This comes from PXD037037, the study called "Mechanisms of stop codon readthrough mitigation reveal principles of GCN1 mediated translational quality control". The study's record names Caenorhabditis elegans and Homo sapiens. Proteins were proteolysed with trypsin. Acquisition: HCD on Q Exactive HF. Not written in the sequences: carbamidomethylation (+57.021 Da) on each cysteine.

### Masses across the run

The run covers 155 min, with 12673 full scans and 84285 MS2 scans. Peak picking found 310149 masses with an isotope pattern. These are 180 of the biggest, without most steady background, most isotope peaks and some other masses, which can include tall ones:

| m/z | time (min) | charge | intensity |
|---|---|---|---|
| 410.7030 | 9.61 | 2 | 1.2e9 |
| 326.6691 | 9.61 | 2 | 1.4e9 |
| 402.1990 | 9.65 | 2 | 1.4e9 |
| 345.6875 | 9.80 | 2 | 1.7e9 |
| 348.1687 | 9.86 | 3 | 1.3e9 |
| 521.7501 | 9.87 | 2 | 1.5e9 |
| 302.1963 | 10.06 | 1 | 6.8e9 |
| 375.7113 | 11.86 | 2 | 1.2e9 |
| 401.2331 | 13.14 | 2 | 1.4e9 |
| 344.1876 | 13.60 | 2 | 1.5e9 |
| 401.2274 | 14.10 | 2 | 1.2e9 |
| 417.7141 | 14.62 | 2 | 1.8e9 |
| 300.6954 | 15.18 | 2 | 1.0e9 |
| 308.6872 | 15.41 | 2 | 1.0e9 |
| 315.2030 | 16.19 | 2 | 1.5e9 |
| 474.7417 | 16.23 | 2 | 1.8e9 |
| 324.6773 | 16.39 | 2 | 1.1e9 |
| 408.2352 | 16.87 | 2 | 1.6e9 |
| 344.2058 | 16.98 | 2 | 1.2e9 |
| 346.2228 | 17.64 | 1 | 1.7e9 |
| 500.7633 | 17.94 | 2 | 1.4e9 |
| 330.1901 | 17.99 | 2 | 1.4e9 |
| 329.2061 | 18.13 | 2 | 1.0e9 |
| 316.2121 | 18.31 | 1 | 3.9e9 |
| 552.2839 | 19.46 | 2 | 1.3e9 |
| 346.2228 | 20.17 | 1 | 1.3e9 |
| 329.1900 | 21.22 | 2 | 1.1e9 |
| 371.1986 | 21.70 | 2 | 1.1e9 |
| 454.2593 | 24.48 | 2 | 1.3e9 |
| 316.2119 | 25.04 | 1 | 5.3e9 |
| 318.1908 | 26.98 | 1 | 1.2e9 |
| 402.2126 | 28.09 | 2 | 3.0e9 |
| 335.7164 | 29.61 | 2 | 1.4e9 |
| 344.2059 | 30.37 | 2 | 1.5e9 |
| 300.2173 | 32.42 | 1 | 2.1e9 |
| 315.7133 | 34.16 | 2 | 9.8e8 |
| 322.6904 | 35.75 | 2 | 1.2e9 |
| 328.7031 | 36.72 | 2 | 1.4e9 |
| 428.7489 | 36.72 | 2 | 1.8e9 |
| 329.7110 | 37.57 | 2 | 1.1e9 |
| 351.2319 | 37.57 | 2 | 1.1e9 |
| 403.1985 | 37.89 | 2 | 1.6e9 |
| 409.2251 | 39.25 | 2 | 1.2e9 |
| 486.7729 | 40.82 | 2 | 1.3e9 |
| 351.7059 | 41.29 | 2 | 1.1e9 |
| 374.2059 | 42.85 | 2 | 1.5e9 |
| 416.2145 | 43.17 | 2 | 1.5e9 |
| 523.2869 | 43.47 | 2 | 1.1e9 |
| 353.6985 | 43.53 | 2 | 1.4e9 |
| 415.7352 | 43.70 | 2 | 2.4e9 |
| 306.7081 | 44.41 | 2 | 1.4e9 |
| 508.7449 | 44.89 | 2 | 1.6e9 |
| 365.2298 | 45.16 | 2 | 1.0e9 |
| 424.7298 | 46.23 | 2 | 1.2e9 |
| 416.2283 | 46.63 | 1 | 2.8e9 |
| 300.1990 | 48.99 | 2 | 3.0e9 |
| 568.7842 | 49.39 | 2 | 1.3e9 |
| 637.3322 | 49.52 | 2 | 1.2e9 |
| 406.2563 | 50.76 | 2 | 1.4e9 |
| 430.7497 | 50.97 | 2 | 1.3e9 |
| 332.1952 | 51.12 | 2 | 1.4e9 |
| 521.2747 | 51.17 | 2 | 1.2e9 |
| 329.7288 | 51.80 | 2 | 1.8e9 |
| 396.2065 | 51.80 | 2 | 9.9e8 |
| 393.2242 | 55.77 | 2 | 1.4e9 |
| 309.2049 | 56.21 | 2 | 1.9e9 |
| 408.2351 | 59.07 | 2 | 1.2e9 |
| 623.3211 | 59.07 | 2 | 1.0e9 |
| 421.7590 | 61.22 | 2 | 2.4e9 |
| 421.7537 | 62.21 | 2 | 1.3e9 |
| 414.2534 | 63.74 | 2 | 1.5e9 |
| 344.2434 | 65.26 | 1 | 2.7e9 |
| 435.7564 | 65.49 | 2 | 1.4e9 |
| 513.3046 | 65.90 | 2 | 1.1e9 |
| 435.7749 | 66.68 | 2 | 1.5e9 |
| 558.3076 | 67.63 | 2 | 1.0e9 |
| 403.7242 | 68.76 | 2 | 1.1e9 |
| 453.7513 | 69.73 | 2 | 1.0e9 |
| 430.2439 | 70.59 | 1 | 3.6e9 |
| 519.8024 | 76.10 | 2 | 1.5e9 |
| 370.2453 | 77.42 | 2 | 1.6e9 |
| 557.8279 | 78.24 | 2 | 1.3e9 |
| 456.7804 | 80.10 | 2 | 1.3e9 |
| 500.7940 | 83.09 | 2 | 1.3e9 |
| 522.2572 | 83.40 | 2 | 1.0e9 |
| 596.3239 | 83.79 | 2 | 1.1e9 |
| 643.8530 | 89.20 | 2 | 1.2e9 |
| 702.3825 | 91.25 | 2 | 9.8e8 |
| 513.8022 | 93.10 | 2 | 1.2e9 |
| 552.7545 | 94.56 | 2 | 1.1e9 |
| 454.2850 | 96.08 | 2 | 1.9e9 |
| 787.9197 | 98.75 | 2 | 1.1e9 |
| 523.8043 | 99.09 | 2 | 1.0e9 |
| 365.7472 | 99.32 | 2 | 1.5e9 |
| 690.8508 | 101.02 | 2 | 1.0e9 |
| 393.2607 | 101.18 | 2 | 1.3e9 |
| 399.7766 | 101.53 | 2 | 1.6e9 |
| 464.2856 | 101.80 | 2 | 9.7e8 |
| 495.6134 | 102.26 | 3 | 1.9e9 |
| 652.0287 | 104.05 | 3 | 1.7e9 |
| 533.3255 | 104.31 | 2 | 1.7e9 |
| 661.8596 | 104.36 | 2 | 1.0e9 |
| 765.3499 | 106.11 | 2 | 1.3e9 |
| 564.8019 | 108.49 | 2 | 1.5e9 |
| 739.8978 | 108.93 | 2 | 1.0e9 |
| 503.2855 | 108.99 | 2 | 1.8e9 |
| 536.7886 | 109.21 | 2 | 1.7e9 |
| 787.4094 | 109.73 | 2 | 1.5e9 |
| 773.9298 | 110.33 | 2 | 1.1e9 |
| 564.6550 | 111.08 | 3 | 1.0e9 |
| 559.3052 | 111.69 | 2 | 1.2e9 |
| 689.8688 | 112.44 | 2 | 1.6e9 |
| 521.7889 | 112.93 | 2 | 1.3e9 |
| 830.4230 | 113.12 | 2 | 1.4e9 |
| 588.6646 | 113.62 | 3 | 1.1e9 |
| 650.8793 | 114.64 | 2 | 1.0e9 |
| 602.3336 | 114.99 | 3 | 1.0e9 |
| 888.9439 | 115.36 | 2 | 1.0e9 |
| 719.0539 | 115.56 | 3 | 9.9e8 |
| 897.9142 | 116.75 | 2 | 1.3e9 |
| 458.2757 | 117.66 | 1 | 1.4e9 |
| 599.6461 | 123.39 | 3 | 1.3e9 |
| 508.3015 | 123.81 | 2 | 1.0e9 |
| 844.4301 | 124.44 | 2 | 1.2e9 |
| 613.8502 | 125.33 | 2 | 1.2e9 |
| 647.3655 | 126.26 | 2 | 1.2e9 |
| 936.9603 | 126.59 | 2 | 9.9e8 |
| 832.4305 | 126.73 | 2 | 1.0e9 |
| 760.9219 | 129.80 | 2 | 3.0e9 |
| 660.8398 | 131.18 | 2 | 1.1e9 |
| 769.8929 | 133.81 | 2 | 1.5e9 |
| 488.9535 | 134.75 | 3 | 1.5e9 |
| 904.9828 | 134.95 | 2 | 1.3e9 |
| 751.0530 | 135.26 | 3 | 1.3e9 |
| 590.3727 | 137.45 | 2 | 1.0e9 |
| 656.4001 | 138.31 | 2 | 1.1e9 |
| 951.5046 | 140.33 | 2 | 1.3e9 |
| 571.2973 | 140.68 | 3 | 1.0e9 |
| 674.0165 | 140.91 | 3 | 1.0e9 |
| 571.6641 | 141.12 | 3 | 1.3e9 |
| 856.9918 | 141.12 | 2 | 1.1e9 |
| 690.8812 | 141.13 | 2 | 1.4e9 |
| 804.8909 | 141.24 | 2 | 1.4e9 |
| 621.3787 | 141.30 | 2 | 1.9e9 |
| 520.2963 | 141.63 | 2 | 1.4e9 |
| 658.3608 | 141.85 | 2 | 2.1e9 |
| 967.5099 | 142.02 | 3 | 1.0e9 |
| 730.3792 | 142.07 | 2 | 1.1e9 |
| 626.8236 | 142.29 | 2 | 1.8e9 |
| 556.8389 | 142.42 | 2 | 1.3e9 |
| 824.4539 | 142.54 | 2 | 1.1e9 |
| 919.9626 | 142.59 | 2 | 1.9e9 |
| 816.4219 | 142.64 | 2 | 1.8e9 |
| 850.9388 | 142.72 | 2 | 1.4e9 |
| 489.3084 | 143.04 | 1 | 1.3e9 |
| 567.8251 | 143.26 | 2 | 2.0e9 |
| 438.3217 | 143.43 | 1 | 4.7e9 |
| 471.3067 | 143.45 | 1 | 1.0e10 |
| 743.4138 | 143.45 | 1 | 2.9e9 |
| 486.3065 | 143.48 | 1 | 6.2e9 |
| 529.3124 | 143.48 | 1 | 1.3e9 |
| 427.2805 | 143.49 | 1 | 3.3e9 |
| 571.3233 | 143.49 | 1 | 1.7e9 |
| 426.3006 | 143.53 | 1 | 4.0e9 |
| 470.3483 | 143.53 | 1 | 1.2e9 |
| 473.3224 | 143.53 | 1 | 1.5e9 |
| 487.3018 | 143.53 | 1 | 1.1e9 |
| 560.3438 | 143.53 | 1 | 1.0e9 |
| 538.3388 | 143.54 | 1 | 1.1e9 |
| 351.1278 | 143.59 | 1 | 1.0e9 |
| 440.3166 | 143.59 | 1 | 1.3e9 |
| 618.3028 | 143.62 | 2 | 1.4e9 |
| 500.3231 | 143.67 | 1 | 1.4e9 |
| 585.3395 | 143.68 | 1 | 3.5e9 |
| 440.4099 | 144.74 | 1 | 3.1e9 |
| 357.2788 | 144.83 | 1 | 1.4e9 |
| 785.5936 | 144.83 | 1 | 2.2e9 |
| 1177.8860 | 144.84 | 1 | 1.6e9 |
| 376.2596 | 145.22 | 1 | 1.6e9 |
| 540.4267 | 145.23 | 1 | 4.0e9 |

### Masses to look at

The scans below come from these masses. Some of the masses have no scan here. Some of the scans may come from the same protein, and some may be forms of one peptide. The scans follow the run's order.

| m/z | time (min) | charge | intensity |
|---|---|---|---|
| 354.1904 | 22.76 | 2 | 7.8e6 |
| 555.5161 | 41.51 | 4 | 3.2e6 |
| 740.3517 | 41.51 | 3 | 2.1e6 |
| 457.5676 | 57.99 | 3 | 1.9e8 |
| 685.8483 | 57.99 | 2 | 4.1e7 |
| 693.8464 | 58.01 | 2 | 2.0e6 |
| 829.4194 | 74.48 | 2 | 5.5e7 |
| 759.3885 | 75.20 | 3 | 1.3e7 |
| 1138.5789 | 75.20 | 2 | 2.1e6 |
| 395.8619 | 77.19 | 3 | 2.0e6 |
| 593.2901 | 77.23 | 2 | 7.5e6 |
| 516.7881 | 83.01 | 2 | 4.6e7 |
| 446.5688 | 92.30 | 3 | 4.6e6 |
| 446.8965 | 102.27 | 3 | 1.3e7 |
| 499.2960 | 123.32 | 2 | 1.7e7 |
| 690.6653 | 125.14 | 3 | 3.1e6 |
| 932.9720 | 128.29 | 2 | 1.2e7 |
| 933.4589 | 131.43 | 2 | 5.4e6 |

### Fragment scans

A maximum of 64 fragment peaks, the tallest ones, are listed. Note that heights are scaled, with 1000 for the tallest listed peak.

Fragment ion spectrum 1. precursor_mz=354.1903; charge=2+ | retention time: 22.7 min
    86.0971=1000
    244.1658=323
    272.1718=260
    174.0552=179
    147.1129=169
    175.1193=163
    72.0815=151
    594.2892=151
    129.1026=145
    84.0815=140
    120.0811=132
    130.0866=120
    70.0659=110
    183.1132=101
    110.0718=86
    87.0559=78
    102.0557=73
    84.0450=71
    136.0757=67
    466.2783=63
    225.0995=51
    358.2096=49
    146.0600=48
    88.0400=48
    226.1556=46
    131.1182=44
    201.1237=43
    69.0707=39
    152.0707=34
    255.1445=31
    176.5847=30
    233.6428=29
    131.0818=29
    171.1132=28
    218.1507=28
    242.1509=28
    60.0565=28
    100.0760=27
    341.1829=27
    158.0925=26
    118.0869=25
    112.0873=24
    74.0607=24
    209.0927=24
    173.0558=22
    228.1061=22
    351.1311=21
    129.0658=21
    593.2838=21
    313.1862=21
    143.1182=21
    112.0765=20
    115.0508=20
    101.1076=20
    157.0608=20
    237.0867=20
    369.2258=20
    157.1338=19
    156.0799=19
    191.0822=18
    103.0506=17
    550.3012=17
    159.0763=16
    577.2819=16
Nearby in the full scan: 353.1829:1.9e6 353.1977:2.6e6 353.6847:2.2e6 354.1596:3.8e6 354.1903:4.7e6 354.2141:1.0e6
Labelled peaks: none
Ranking: no peptide assigned

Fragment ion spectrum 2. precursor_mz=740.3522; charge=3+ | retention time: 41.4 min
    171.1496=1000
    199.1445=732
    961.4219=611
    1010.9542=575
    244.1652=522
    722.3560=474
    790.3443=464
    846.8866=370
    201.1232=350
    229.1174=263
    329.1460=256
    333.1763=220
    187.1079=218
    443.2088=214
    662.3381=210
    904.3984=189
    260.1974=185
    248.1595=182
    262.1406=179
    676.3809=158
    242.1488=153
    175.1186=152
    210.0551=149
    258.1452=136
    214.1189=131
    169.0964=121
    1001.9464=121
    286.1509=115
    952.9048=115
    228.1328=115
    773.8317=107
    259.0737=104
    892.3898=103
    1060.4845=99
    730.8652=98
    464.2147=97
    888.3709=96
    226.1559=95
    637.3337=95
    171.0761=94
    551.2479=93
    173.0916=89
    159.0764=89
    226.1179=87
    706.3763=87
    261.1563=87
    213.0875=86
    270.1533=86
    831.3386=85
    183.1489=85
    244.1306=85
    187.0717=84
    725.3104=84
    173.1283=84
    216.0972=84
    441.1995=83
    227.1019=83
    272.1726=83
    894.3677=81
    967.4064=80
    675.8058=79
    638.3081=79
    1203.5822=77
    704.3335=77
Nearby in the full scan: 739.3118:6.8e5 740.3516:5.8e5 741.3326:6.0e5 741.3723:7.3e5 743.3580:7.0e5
Labelled peaks:
171.1496,a2
199.1445,b2
961.4219,y19 2+
1010.9542,y20 2+
790.3443,y16 2+
846.8866,y17 2+
201.1232,int. DL-CO
229.1174,int. DL
329.1460,int. VND
333.1763,y3
904.3984,y18 2+
262.1406,y2
214.1189,int. VN
1001.9464,y20-H2O 2+
952.9048,y19-NH3 2+
228.1328,int. LGG
1060.4845,y21 2+
464.2147,y4
551.2479,y5
159.0764,int. GT
244.1306,y2-H2O
187.0717,int. AD
725.3104,y7
675.8058,y13 2+
Ranking:
- VVVNDLGGDRHGTSSSSSMADK | 0.99

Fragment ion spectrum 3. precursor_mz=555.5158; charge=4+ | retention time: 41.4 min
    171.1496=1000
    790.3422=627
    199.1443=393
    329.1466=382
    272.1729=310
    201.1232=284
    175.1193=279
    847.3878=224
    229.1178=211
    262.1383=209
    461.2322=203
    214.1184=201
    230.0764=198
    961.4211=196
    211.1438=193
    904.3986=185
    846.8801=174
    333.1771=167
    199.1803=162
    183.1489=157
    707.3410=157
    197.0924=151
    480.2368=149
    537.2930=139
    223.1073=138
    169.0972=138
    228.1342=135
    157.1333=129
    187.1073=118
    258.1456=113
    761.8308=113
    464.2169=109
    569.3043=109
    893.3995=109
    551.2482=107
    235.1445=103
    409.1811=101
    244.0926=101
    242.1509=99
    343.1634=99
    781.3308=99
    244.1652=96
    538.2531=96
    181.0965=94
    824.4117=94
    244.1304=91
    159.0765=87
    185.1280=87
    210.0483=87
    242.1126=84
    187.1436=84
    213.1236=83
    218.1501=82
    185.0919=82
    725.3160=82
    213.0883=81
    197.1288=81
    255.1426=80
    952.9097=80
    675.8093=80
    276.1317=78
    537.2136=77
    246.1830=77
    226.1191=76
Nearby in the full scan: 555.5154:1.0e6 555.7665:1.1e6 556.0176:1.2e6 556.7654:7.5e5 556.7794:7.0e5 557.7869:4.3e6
Same neutral mass as scan 2, at another charge and at about the same time. Recurring here: scan 2's y4, y5, y7, y13 2+, y16 2+, y17 2+, y18 2+ and y19 2+.
Labelled peaks:
171.1496,a2
790.3422,y16 2+
199.1443,b2
329.1466,int. VND
847.3878,y17 2+ isotope
262.1383,y2
230.0764,int. GGD
961.4211,y19 2+
904.3986,y18 2+
846.8801,y17 2+
333.1771,y3
228.1342,int. LGG
761.8308,y15 2+
464.2169,y4
551.2482,y5
343.1634,int. NDL
781.3308,y16-H2O 2+
244.1304,y2-H2O
725.3160,y7
952.9097,y19-NH3 2+
675.8093,y13 2+
276.1317,y5 2+
Ranking:
- VVVNDLGGDRHGTSSSSSMADK | 0.99

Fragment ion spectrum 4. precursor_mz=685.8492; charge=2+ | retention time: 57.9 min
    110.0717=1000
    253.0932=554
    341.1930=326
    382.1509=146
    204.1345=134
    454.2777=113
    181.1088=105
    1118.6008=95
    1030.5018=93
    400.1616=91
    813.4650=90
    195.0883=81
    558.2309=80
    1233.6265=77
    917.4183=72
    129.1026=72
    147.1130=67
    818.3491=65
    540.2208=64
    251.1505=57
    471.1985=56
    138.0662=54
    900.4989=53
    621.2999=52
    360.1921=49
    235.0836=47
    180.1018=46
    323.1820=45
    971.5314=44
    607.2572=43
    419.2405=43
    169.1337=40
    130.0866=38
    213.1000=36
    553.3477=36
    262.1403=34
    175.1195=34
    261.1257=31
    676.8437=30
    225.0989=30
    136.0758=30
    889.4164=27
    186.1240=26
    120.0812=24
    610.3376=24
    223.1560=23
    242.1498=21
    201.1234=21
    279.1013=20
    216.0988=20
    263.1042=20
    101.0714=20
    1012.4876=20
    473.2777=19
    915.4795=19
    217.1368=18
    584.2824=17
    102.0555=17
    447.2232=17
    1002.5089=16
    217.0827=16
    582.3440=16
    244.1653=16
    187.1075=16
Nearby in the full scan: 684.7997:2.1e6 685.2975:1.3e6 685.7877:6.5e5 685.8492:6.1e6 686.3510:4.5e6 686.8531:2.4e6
Labelled peaks:
110.0717,imm. H
253.0932,b2
341.1930,y3
382.1509,b3-H2O
204.1345,y2
454.2777,y4
1118.6008,y10
1030.5018,b9
400.1616,b3
813.4650,y7
195.0883,int. HG
558.2309,b5
1233.6265,y11
917.4183,b8
129.1026,y1-H2O
147.1130,y1
818.3491,b7
540.2208,b5-H2O
251.1505,int. LH
471.1985,b4
900.4989,y8
360.1921,int. PYV
235.0836,b2-H2O
323.1820,y3-H2O
971.5314,y9
130.0866,y1-NH3
553.3477,y5
261.1257,int. PY
676.8437,precursor-H2O 2+
225.0989,a2
136.0758,imm. Y
889.4164,a8
186.1240,y2-H2O
120.0812,imm. F
610.3376,int. PYVLH
223.1560,int. LH-CO
263.1042,int. DF
1012.4876,b9-H2O
473.2777,int. PYVL
584.2824,b10 2+
447.2232,int. SPYV
1002.5089,a9
187.1075,y2-NH3
Ranking:
- HDFASPYVLHGK | 0.99

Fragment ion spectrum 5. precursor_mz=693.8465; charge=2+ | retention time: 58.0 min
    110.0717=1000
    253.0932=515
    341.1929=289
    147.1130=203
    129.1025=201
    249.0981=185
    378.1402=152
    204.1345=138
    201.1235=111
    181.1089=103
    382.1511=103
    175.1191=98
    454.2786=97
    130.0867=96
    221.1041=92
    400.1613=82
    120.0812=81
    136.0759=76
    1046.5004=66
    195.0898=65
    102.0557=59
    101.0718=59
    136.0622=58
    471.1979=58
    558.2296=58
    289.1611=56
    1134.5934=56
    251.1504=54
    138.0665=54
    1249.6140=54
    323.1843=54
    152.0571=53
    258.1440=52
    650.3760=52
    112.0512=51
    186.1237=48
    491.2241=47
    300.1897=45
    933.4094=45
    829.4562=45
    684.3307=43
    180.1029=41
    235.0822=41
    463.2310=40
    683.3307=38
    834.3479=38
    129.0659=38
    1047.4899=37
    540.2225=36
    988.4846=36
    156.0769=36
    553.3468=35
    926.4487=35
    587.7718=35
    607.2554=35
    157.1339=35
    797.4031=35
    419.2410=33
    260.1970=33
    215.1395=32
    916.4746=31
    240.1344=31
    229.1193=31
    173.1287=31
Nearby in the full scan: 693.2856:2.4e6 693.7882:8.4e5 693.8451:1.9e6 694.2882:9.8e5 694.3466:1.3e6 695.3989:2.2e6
Relative to scan 4, this peptide measures about 15.99 Da heavier. Recurring here: scan 4's b3, b4, b5, y1, y2, y3, y4 and y5. Shifted by that mass: that scan's b7 to 834.3479, b8 to 933.4094, b9 to 1046.5004, y7 to 829.4562, y10 to 1134.5934.
Labelled peaks:
110.0717,imm. H
253.0932,b2
341.1929,y3
147.1130,y1
129.1025,y1-H2O
204.1345,y2
382.1511,b3-H2O
454.2786,y4
130.0867,y1-NH3
400.1613,b3
120.0812,imm. F
136.0759,imm. Y
1046.5004,b9
471.1979,b4
558.2296,b5
1134.5934,y10
251.1504,int. LH
1249.6140,y11
323.1843,y3-H2O
186.1237,y2-H2O
933.4094,b8
829.4562,y7
235.0822,b2-H2O
834.3479,b7
540.2225,b5-H2O
553.3468,y5
Ranking:
- HDFASP(ox)YVLHGK | 0.75

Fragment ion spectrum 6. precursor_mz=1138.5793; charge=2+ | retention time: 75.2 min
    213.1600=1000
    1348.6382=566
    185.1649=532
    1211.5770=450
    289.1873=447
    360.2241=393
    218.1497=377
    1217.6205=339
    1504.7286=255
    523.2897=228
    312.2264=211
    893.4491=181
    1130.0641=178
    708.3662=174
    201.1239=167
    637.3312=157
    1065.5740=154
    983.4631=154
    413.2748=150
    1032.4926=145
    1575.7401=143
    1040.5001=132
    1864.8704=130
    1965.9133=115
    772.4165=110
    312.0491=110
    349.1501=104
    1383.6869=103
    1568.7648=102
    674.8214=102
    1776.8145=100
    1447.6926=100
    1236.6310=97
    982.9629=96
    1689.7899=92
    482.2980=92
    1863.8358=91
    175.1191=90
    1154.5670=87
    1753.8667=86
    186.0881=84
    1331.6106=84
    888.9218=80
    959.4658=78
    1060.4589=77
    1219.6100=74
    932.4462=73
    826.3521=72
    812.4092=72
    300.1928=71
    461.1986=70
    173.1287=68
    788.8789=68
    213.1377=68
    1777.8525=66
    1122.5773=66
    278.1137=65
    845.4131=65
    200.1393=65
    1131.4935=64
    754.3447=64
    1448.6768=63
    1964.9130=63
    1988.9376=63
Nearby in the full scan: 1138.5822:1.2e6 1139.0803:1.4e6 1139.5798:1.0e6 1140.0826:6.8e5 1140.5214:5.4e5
Labelled peaks:
213.1600,b2
1348.6382,y13
185.1649,a2
1211.5770,y12
289.1873,y3
360.2241,y4
218.1497,y2
1504.7286,y15
523.2897,y5
312.2264,b3
893.4491,y9
1130.0641,precursor-NH3 2+
708.3662,y7
201.1239,y2-NH3
637.3312,y6
1065.5740,b11
983.4631,y20 2+ isotope
413.2748,b4
1032.4926,y21 2+
1575.7401,y16
1040.5001,y10
1965.9133,y20 isotope
772.4165,b8
349.1501,int. ANY
1383.6869,b14
1568.7648,b16
674.8214,y13 2+
1776.8145,y18
1447.6926,y14
1236.6310,b13
982.9629,y20 2+
1689.7899,y17
482.2980,b5-H2O
1154.5670,y11
1753.8667,b18
186.0881,int. NA
1331.6106,y13-NH3
888.9218,y18 2+
1219.6100,b13-NH3
932.4462,y19 2+
812.4092,b9-NH3
300.1928,int. VVT
1122.5773,b12
278.1137,int. NY
845.4131,y17 2+
200.1393,y2-H2O
1964.9130,y20
Ranking:
- IVVTSSNAGVHGNFGQANYAAAK | 0.99

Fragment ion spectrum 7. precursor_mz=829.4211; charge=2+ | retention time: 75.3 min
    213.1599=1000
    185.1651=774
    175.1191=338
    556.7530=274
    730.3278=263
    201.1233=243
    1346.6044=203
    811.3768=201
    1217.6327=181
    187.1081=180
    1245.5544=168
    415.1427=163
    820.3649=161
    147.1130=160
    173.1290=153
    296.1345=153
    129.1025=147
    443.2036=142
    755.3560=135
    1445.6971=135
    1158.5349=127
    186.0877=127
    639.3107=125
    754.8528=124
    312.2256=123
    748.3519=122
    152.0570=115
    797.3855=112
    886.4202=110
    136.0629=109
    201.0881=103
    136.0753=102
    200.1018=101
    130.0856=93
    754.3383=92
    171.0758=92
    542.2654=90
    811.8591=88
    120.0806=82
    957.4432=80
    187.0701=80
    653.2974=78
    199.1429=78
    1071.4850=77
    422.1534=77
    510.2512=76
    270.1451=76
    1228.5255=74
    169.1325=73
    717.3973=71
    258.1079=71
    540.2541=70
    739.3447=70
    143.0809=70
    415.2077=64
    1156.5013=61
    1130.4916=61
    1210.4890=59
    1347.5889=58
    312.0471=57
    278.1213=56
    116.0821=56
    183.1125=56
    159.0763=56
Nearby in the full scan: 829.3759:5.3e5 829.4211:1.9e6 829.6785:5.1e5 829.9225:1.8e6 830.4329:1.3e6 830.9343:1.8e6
Compared with scan 6, the neutral mass is about 618.32 Da lighter. Shared peaks include scan 6's b2 and b3. Shifted by that mass: scan 6's y13 to 730.3278 (y7 here), y15 to 886.4202 (y9 here), y16 to 957.4432 (y10 here), y17 to 1071.4850 (y11 here), y20 to 1346.6044 (y14 here).
Labelled peaks:
213.1599,b2
185.1651,a2
730.3278,y7
1346.6044,y14
1245.5544,y13
1445.6971,y15
1158.5349,y12
312.2256,b3
886.4202,y9
201.0881,y2-NH3
200.1018,y2-H2O
120.0806,imm. F
957.4432,y10
1071.4850,y11
1228.5255,y13-NH3
258.1079,y3-NH3
415.2077,y8 2+
Ranking:
- IVVTSSNAGVHGNFGQA | 0.99

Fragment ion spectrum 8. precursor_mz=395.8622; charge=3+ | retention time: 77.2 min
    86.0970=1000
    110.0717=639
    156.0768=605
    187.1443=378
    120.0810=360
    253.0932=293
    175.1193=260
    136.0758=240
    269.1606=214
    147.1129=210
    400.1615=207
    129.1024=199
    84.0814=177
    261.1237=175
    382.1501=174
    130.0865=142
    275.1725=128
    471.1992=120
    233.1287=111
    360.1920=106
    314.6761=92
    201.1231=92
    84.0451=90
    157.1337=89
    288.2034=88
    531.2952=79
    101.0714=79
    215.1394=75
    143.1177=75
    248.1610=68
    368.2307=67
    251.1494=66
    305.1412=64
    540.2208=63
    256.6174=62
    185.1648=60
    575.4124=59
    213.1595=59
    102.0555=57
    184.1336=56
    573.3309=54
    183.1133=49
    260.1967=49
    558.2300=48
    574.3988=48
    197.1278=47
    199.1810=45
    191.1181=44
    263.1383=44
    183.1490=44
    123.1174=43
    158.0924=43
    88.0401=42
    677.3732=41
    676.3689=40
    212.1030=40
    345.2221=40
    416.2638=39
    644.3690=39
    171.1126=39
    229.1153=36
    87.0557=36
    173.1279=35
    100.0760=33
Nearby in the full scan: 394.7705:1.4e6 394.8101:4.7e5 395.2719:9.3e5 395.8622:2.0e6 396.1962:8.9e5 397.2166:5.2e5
Compared with scan 4, this peptide measures about 185.12 Da lighter. The peaks in common include that scan's b2, b3, b4 and b5. Moved by the same mass: scan 4's y3 to 156.0768 (y1 here), y4 to 269.1606 (y2 here), y5 to 368.2307 (y3 here).
Labelled peaks:
86.0970,imm. L/I
110.0717,imm. H
156.0768,y1
120.0810,imm. F
253.0932,b2
136.0758,imm. Y
269.1606,y2
400.1615,b3
261.1237,int. PY
382.1501,b3-H2O
471.1992,b4
233.1287,int. PY-CO
360.1920,int. PYV
314.6761,y5 2+
531.2952,y4
368.2307,y3
251.1494,y2-H2O
540.2208,b5-H2O
185.1648,int. VL-CO
213.1595,int. VL
558.2300,b5
263.1383,int. YV
88.0401,imm. D
Ranking:
- HDFASPYVLH | 0.99

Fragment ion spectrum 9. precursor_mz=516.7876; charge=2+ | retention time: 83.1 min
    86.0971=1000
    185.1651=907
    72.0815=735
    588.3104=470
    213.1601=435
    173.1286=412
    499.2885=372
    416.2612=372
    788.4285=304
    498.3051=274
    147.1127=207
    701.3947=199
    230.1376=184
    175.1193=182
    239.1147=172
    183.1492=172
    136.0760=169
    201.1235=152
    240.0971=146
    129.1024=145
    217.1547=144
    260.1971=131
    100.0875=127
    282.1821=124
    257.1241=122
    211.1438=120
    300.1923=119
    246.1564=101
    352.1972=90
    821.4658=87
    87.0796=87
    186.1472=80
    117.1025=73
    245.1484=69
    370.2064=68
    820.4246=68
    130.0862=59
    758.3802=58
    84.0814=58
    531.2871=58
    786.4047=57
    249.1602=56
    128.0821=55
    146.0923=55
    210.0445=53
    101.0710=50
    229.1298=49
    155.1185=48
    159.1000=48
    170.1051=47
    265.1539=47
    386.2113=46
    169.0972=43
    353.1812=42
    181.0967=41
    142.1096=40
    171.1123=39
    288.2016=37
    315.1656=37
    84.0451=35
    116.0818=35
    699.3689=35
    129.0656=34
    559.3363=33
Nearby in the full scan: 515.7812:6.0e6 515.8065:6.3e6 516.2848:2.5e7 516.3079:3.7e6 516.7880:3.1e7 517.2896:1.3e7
Labelled peaks: none
Ranking: unassigned

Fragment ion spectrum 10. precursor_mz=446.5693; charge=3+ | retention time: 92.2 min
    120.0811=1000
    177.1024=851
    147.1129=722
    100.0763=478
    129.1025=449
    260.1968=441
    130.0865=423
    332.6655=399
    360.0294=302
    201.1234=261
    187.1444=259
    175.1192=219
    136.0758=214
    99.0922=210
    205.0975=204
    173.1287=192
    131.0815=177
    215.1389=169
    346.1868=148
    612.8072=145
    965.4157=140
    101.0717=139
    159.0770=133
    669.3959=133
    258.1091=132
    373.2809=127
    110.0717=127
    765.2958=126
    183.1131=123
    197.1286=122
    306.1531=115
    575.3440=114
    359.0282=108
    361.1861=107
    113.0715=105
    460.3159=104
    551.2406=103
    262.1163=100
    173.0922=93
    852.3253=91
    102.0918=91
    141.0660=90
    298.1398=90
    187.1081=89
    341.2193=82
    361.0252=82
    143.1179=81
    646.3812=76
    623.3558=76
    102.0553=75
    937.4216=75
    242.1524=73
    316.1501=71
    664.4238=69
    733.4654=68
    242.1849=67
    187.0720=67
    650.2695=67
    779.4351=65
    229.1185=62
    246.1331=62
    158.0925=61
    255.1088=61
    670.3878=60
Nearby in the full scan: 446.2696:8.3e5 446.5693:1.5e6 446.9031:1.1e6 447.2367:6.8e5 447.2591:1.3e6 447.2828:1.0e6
Labelled peaks:
120.0811,imm. F
147.1129,y1
129.1025,y1-H2O
260.1968,y2
130.0865,y1-NH3
201.1234,a2
187.1444,y3 2+
612.8072,y10 2+
965.4157,b8
373.2809,y3
575.3440,y5
460.3159,y4
298.1398,int. DSL-H2O
646.3812,y6
937.4216,a8
316.1501,int. DSL
242.1849,y2-H2O
229.1185,b2
Ranking:
- IDRCFADSLLK | 0.99

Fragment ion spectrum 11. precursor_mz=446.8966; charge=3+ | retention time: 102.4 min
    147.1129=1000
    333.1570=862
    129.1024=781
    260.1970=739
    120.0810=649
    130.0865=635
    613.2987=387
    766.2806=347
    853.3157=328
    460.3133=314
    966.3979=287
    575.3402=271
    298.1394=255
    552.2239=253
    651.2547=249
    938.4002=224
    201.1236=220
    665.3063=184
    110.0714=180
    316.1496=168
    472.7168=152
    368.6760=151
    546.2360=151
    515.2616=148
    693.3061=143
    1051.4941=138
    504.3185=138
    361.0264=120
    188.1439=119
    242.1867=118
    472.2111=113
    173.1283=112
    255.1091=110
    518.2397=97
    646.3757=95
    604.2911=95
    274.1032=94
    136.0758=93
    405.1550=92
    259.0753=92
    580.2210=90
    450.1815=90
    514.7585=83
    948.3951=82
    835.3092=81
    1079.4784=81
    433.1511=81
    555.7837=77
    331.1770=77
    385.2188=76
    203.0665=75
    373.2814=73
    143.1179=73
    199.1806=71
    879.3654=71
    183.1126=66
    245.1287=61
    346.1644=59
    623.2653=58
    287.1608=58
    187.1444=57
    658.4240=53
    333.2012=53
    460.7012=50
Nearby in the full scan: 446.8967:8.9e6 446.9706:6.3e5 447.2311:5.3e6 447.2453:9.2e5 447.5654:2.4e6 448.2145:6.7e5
Labelled peaks: none
Ranking: unassigned

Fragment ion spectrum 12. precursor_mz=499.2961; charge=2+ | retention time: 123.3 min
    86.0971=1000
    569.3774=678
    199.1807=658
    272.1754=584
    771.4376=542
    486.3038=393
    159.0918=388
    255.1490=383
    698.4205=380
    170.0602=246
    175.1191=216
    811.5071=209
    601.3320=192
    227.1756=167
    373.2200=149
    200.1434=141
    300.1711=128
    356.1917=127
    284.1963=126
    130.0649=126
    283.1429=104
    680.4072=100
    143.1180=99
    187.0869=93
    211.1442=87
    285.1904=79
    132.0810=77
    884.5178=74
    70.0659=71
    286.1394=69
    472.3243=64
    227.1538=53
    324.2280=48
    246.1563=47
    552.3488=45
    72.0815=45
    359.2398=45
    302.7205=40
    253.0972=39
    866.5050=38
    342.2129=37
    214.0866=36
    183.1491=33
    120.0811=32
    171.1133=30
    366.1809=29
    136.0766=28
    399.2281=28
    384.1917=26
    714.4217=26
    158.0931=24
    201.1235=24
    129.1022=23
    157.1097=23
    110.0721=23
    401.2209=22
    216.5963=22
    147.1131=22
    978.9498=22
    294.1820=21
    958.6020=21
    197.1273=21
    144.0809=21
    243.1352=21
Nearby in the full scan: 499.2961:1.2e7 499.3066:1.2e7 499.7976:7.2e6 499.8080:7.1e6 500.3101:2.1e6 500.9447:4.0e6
Labelled peaks:
86.0971,imm. L/I
569.3774,y5
199.1807,int. LL-CO
272.1754,a2
159.0918,imm. W
698.4205,y6
175.1191,y1
811.5071,y7
227.1756,int. LL
300.1711,b2
680.4072,y6-H2O
211.1442,int. PL
285.1904,y5 2+
70.0659,imm. P
472.3243,y4
324.2280,int. PLL
246.1563,y2
552.3488,y5-NH3
359.2398,y3
342.2129,y3-NH3
183.1491,int. PL-CO
158.0931,y1-NH3
157.1097,y1-H2O
401.2209,a3
243.1352,int. LE
Ranking:
- WLEPLLAR | 0.99

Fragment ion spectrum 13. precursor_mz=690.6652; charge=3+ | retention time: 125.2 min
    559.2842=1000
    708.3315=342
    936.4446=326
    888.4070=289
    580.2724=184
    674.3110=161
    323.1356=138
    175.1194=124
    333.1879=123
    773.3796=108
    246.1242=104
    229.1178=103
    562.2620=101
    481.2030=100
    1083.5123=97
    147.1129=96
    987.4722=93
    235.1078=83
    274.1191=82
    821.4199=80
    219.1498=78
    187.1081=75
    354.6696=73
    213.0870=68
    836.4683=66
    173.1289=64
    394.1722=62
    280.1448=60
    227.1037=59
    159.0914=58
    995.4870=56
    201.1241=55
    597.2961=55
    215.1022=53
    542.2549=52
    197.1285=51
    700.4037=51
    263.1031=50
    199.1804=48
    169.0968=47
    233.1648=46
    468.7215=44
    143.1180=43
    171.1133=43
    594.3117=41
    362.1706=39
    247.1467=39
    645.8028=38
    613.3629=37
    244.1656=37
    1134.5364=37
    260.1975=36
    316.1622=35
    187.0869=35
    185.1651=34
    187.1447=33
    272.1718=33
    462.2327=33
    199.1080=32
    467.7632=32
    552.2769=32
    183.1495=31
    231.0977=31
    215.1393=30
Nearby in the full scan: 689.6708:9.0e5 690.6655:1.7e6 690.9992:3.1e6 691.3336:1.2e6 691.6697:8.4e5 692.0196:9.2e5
Labelled peaks:
175.1194,y1
246.1242,a2
274.1191,b2
159.0914,imm. W
995.4870,y8
594.3117,y5
272.1718,y2
Ranking:
- SWEELTETVCQLHNAPR | 0.90

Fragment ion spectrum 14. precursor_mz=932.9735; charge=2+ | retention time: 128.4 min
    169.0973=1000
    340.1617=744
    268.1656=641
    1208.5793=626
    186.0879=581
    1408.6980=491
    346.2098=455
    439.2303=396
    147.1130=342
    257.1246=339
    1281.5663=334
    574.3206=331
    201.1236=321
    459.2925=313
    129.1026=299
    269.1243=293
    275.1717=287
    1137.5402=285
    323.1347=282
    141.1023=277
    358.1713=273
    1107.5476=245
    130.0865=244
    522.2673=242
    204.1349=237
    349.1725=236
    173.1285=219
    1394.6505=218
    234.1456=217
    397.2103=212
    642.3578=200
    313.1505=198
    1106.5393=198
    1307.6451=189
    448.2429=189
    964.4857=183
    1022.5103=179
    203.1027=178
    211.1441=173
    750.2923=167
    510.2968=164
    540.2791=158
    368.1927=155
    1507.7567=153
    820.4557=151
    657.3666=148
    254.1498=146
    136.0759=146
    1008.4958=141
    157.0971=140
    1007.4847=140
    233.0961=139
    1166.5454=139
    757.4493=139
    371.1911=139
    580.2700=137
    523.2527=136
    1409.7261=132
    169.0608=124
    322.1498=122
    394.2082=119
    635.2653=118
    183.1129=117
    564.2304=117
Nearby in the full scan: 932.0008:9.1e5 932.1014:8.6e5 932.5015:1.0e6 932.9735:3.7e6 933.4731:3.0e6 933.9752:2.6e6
Labelled peaks:
340.1617,b4-H2O
1208.5793,y12
186.0879,b2
1408.6980,y14
346.2098,y4
439.2303,b5-H2O
147.1130,y1
257.1246,b3
574.3206,y6
201.1236,int. TV
459.2925,y5
129.1026,y1-H2O
275.1717,y3
1137.5402,y11
358.1713,b4
130.0865,y1-NH3
204.1349,y2
173.1285,int. TV-CO
1307.6451,y13
1022.5103,y10
540.2791,b6-H2O
1507.7567,y15
820.4557,y8
657.3666,b7
371.1911,int. DIAA
169.0608,b2-NH3
183.1129,int. TV-H2O
Ranking:
- ANATVTVADSDFVDIAAGK | 0.99

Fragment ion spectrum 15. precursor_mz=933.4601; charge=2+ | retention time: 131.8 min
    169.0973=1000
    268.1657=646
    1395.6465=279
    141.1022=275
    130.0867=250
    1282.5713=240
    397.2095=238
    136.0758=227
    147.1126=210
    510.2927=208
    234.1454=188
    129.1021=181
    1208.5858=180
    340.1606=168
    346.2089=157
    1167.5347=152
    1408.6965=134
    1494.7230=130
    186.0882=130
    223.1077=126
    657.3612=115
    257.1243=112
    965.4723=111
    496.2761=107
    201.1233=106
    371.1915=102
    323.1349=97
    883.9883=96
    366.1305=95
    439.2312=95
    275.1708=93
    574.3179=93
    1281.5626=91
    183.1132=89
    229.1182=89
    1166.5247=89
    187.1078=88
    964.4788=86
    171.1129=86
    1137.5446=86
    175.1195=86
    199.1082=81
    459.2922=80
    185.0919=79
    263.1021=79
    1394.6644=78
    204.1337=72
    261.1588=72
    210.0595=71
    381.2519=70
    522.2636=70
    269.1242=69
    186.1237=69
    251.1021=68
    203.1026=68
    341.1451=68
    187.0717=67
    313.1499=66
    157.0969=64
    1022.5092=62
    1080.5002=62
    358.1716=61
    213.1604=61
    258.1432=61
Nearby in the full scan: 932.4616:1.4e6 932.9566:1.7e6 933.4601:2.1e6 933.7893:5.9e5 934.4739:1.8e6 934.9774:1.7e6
Labelled peaks:
130.0867,y1-NH3
147.1126,y1
129.1021,y1-H2O
1208.5858,y12
340.1606,b4-H2O
346.2089,y4
1408.6965,y14
186.0882,b2
657.3612,b7
257.1243,b3
371.1915,int. DIAA
439.2312,b5-H2O
275.1708,y3
574.3179,y6
187.1078,y2-NH3
1137.5446,y11
459.2922,y5
204.1337,y2
186.1237,y2-H2O
341.1451,b4-NH3
1022.5092,y10
358.1716,b4
258.1432,y3-NH3
Ranking:
- ANATVTVADSDFVDIAAGK with an M+1 precursor | 0.85

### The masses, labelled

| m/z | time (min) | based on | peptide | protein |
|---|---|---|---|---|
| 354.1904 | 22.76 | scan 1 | unassigned | - |
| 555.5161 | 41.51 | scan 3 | VVVNDLGGDRHGTSSSSSMADK | dhs-28 |
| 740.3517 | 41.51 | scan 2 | VVVNDLGGDRHGTSSSSSMADK | dhs-28 |
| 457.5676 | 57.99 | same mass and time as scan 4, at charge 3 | HDFASPYVLHGK | F54A3.5 |
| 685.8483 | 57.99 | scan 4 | HDFASPYVLHGK | F54A3.5 |
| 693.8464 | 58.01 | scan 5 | HDFASP(ox)YVLHGK (uncertain) | F54A3.5, if the peptide is right |
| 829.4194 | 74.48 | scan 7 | IVVTSSNAGVHGNFGQA | dhs-28 |
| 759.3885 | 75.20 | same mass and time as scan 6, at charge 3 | IVVTSSNAGVHGNFGQANYAAAK | dhs-28 |
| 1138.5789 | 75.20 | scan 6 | IVVTSSNAGVHGNFGQANYAAAK | dhs-28 |
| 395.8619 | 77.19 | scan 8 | HDFASPYVLH | F54A3.5 |
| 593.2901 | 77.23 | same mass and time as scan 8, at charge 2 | HDFASPYVLH | F54A3.5 |
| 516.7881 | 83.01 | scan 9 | unassigned | - |
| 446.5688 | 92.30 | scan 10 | IDRCFADSLLK | F54A3.5 |
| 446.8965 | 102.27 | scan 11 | unassigned | - |
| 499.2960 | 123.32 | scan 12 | WLEPLLAR | gly-4 (or a close relative) |
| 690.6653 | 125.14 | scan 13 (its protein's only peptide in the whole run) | SWEELTETVCQLHNAPR | fnip-2 (rests on one peptide) |
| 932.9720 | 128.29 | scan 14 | ANATVTVADSDFVDIAAGK | dhs-28 |
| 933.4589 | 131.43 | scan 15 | ANATVTVADSDFVDIAAGK with an M+1 precursor | dhs-28 |

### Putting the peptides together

- Scans 2, 3, 6, 7, 14 and 15: 4 peptides of SCP2 domain-containing protein (dhs-28, Q21481). These scans cover residues 34-55, 144-166 and 382-400 of its 436 residues.
- Scans 4, 8 and 10: 3 peptides of MICOS complex subunit Mic10 (F54A3.5, Q9N4K0). These scans cover residues 21-31 and 71-82 of its 105 residues. Scan 5 may belong here too.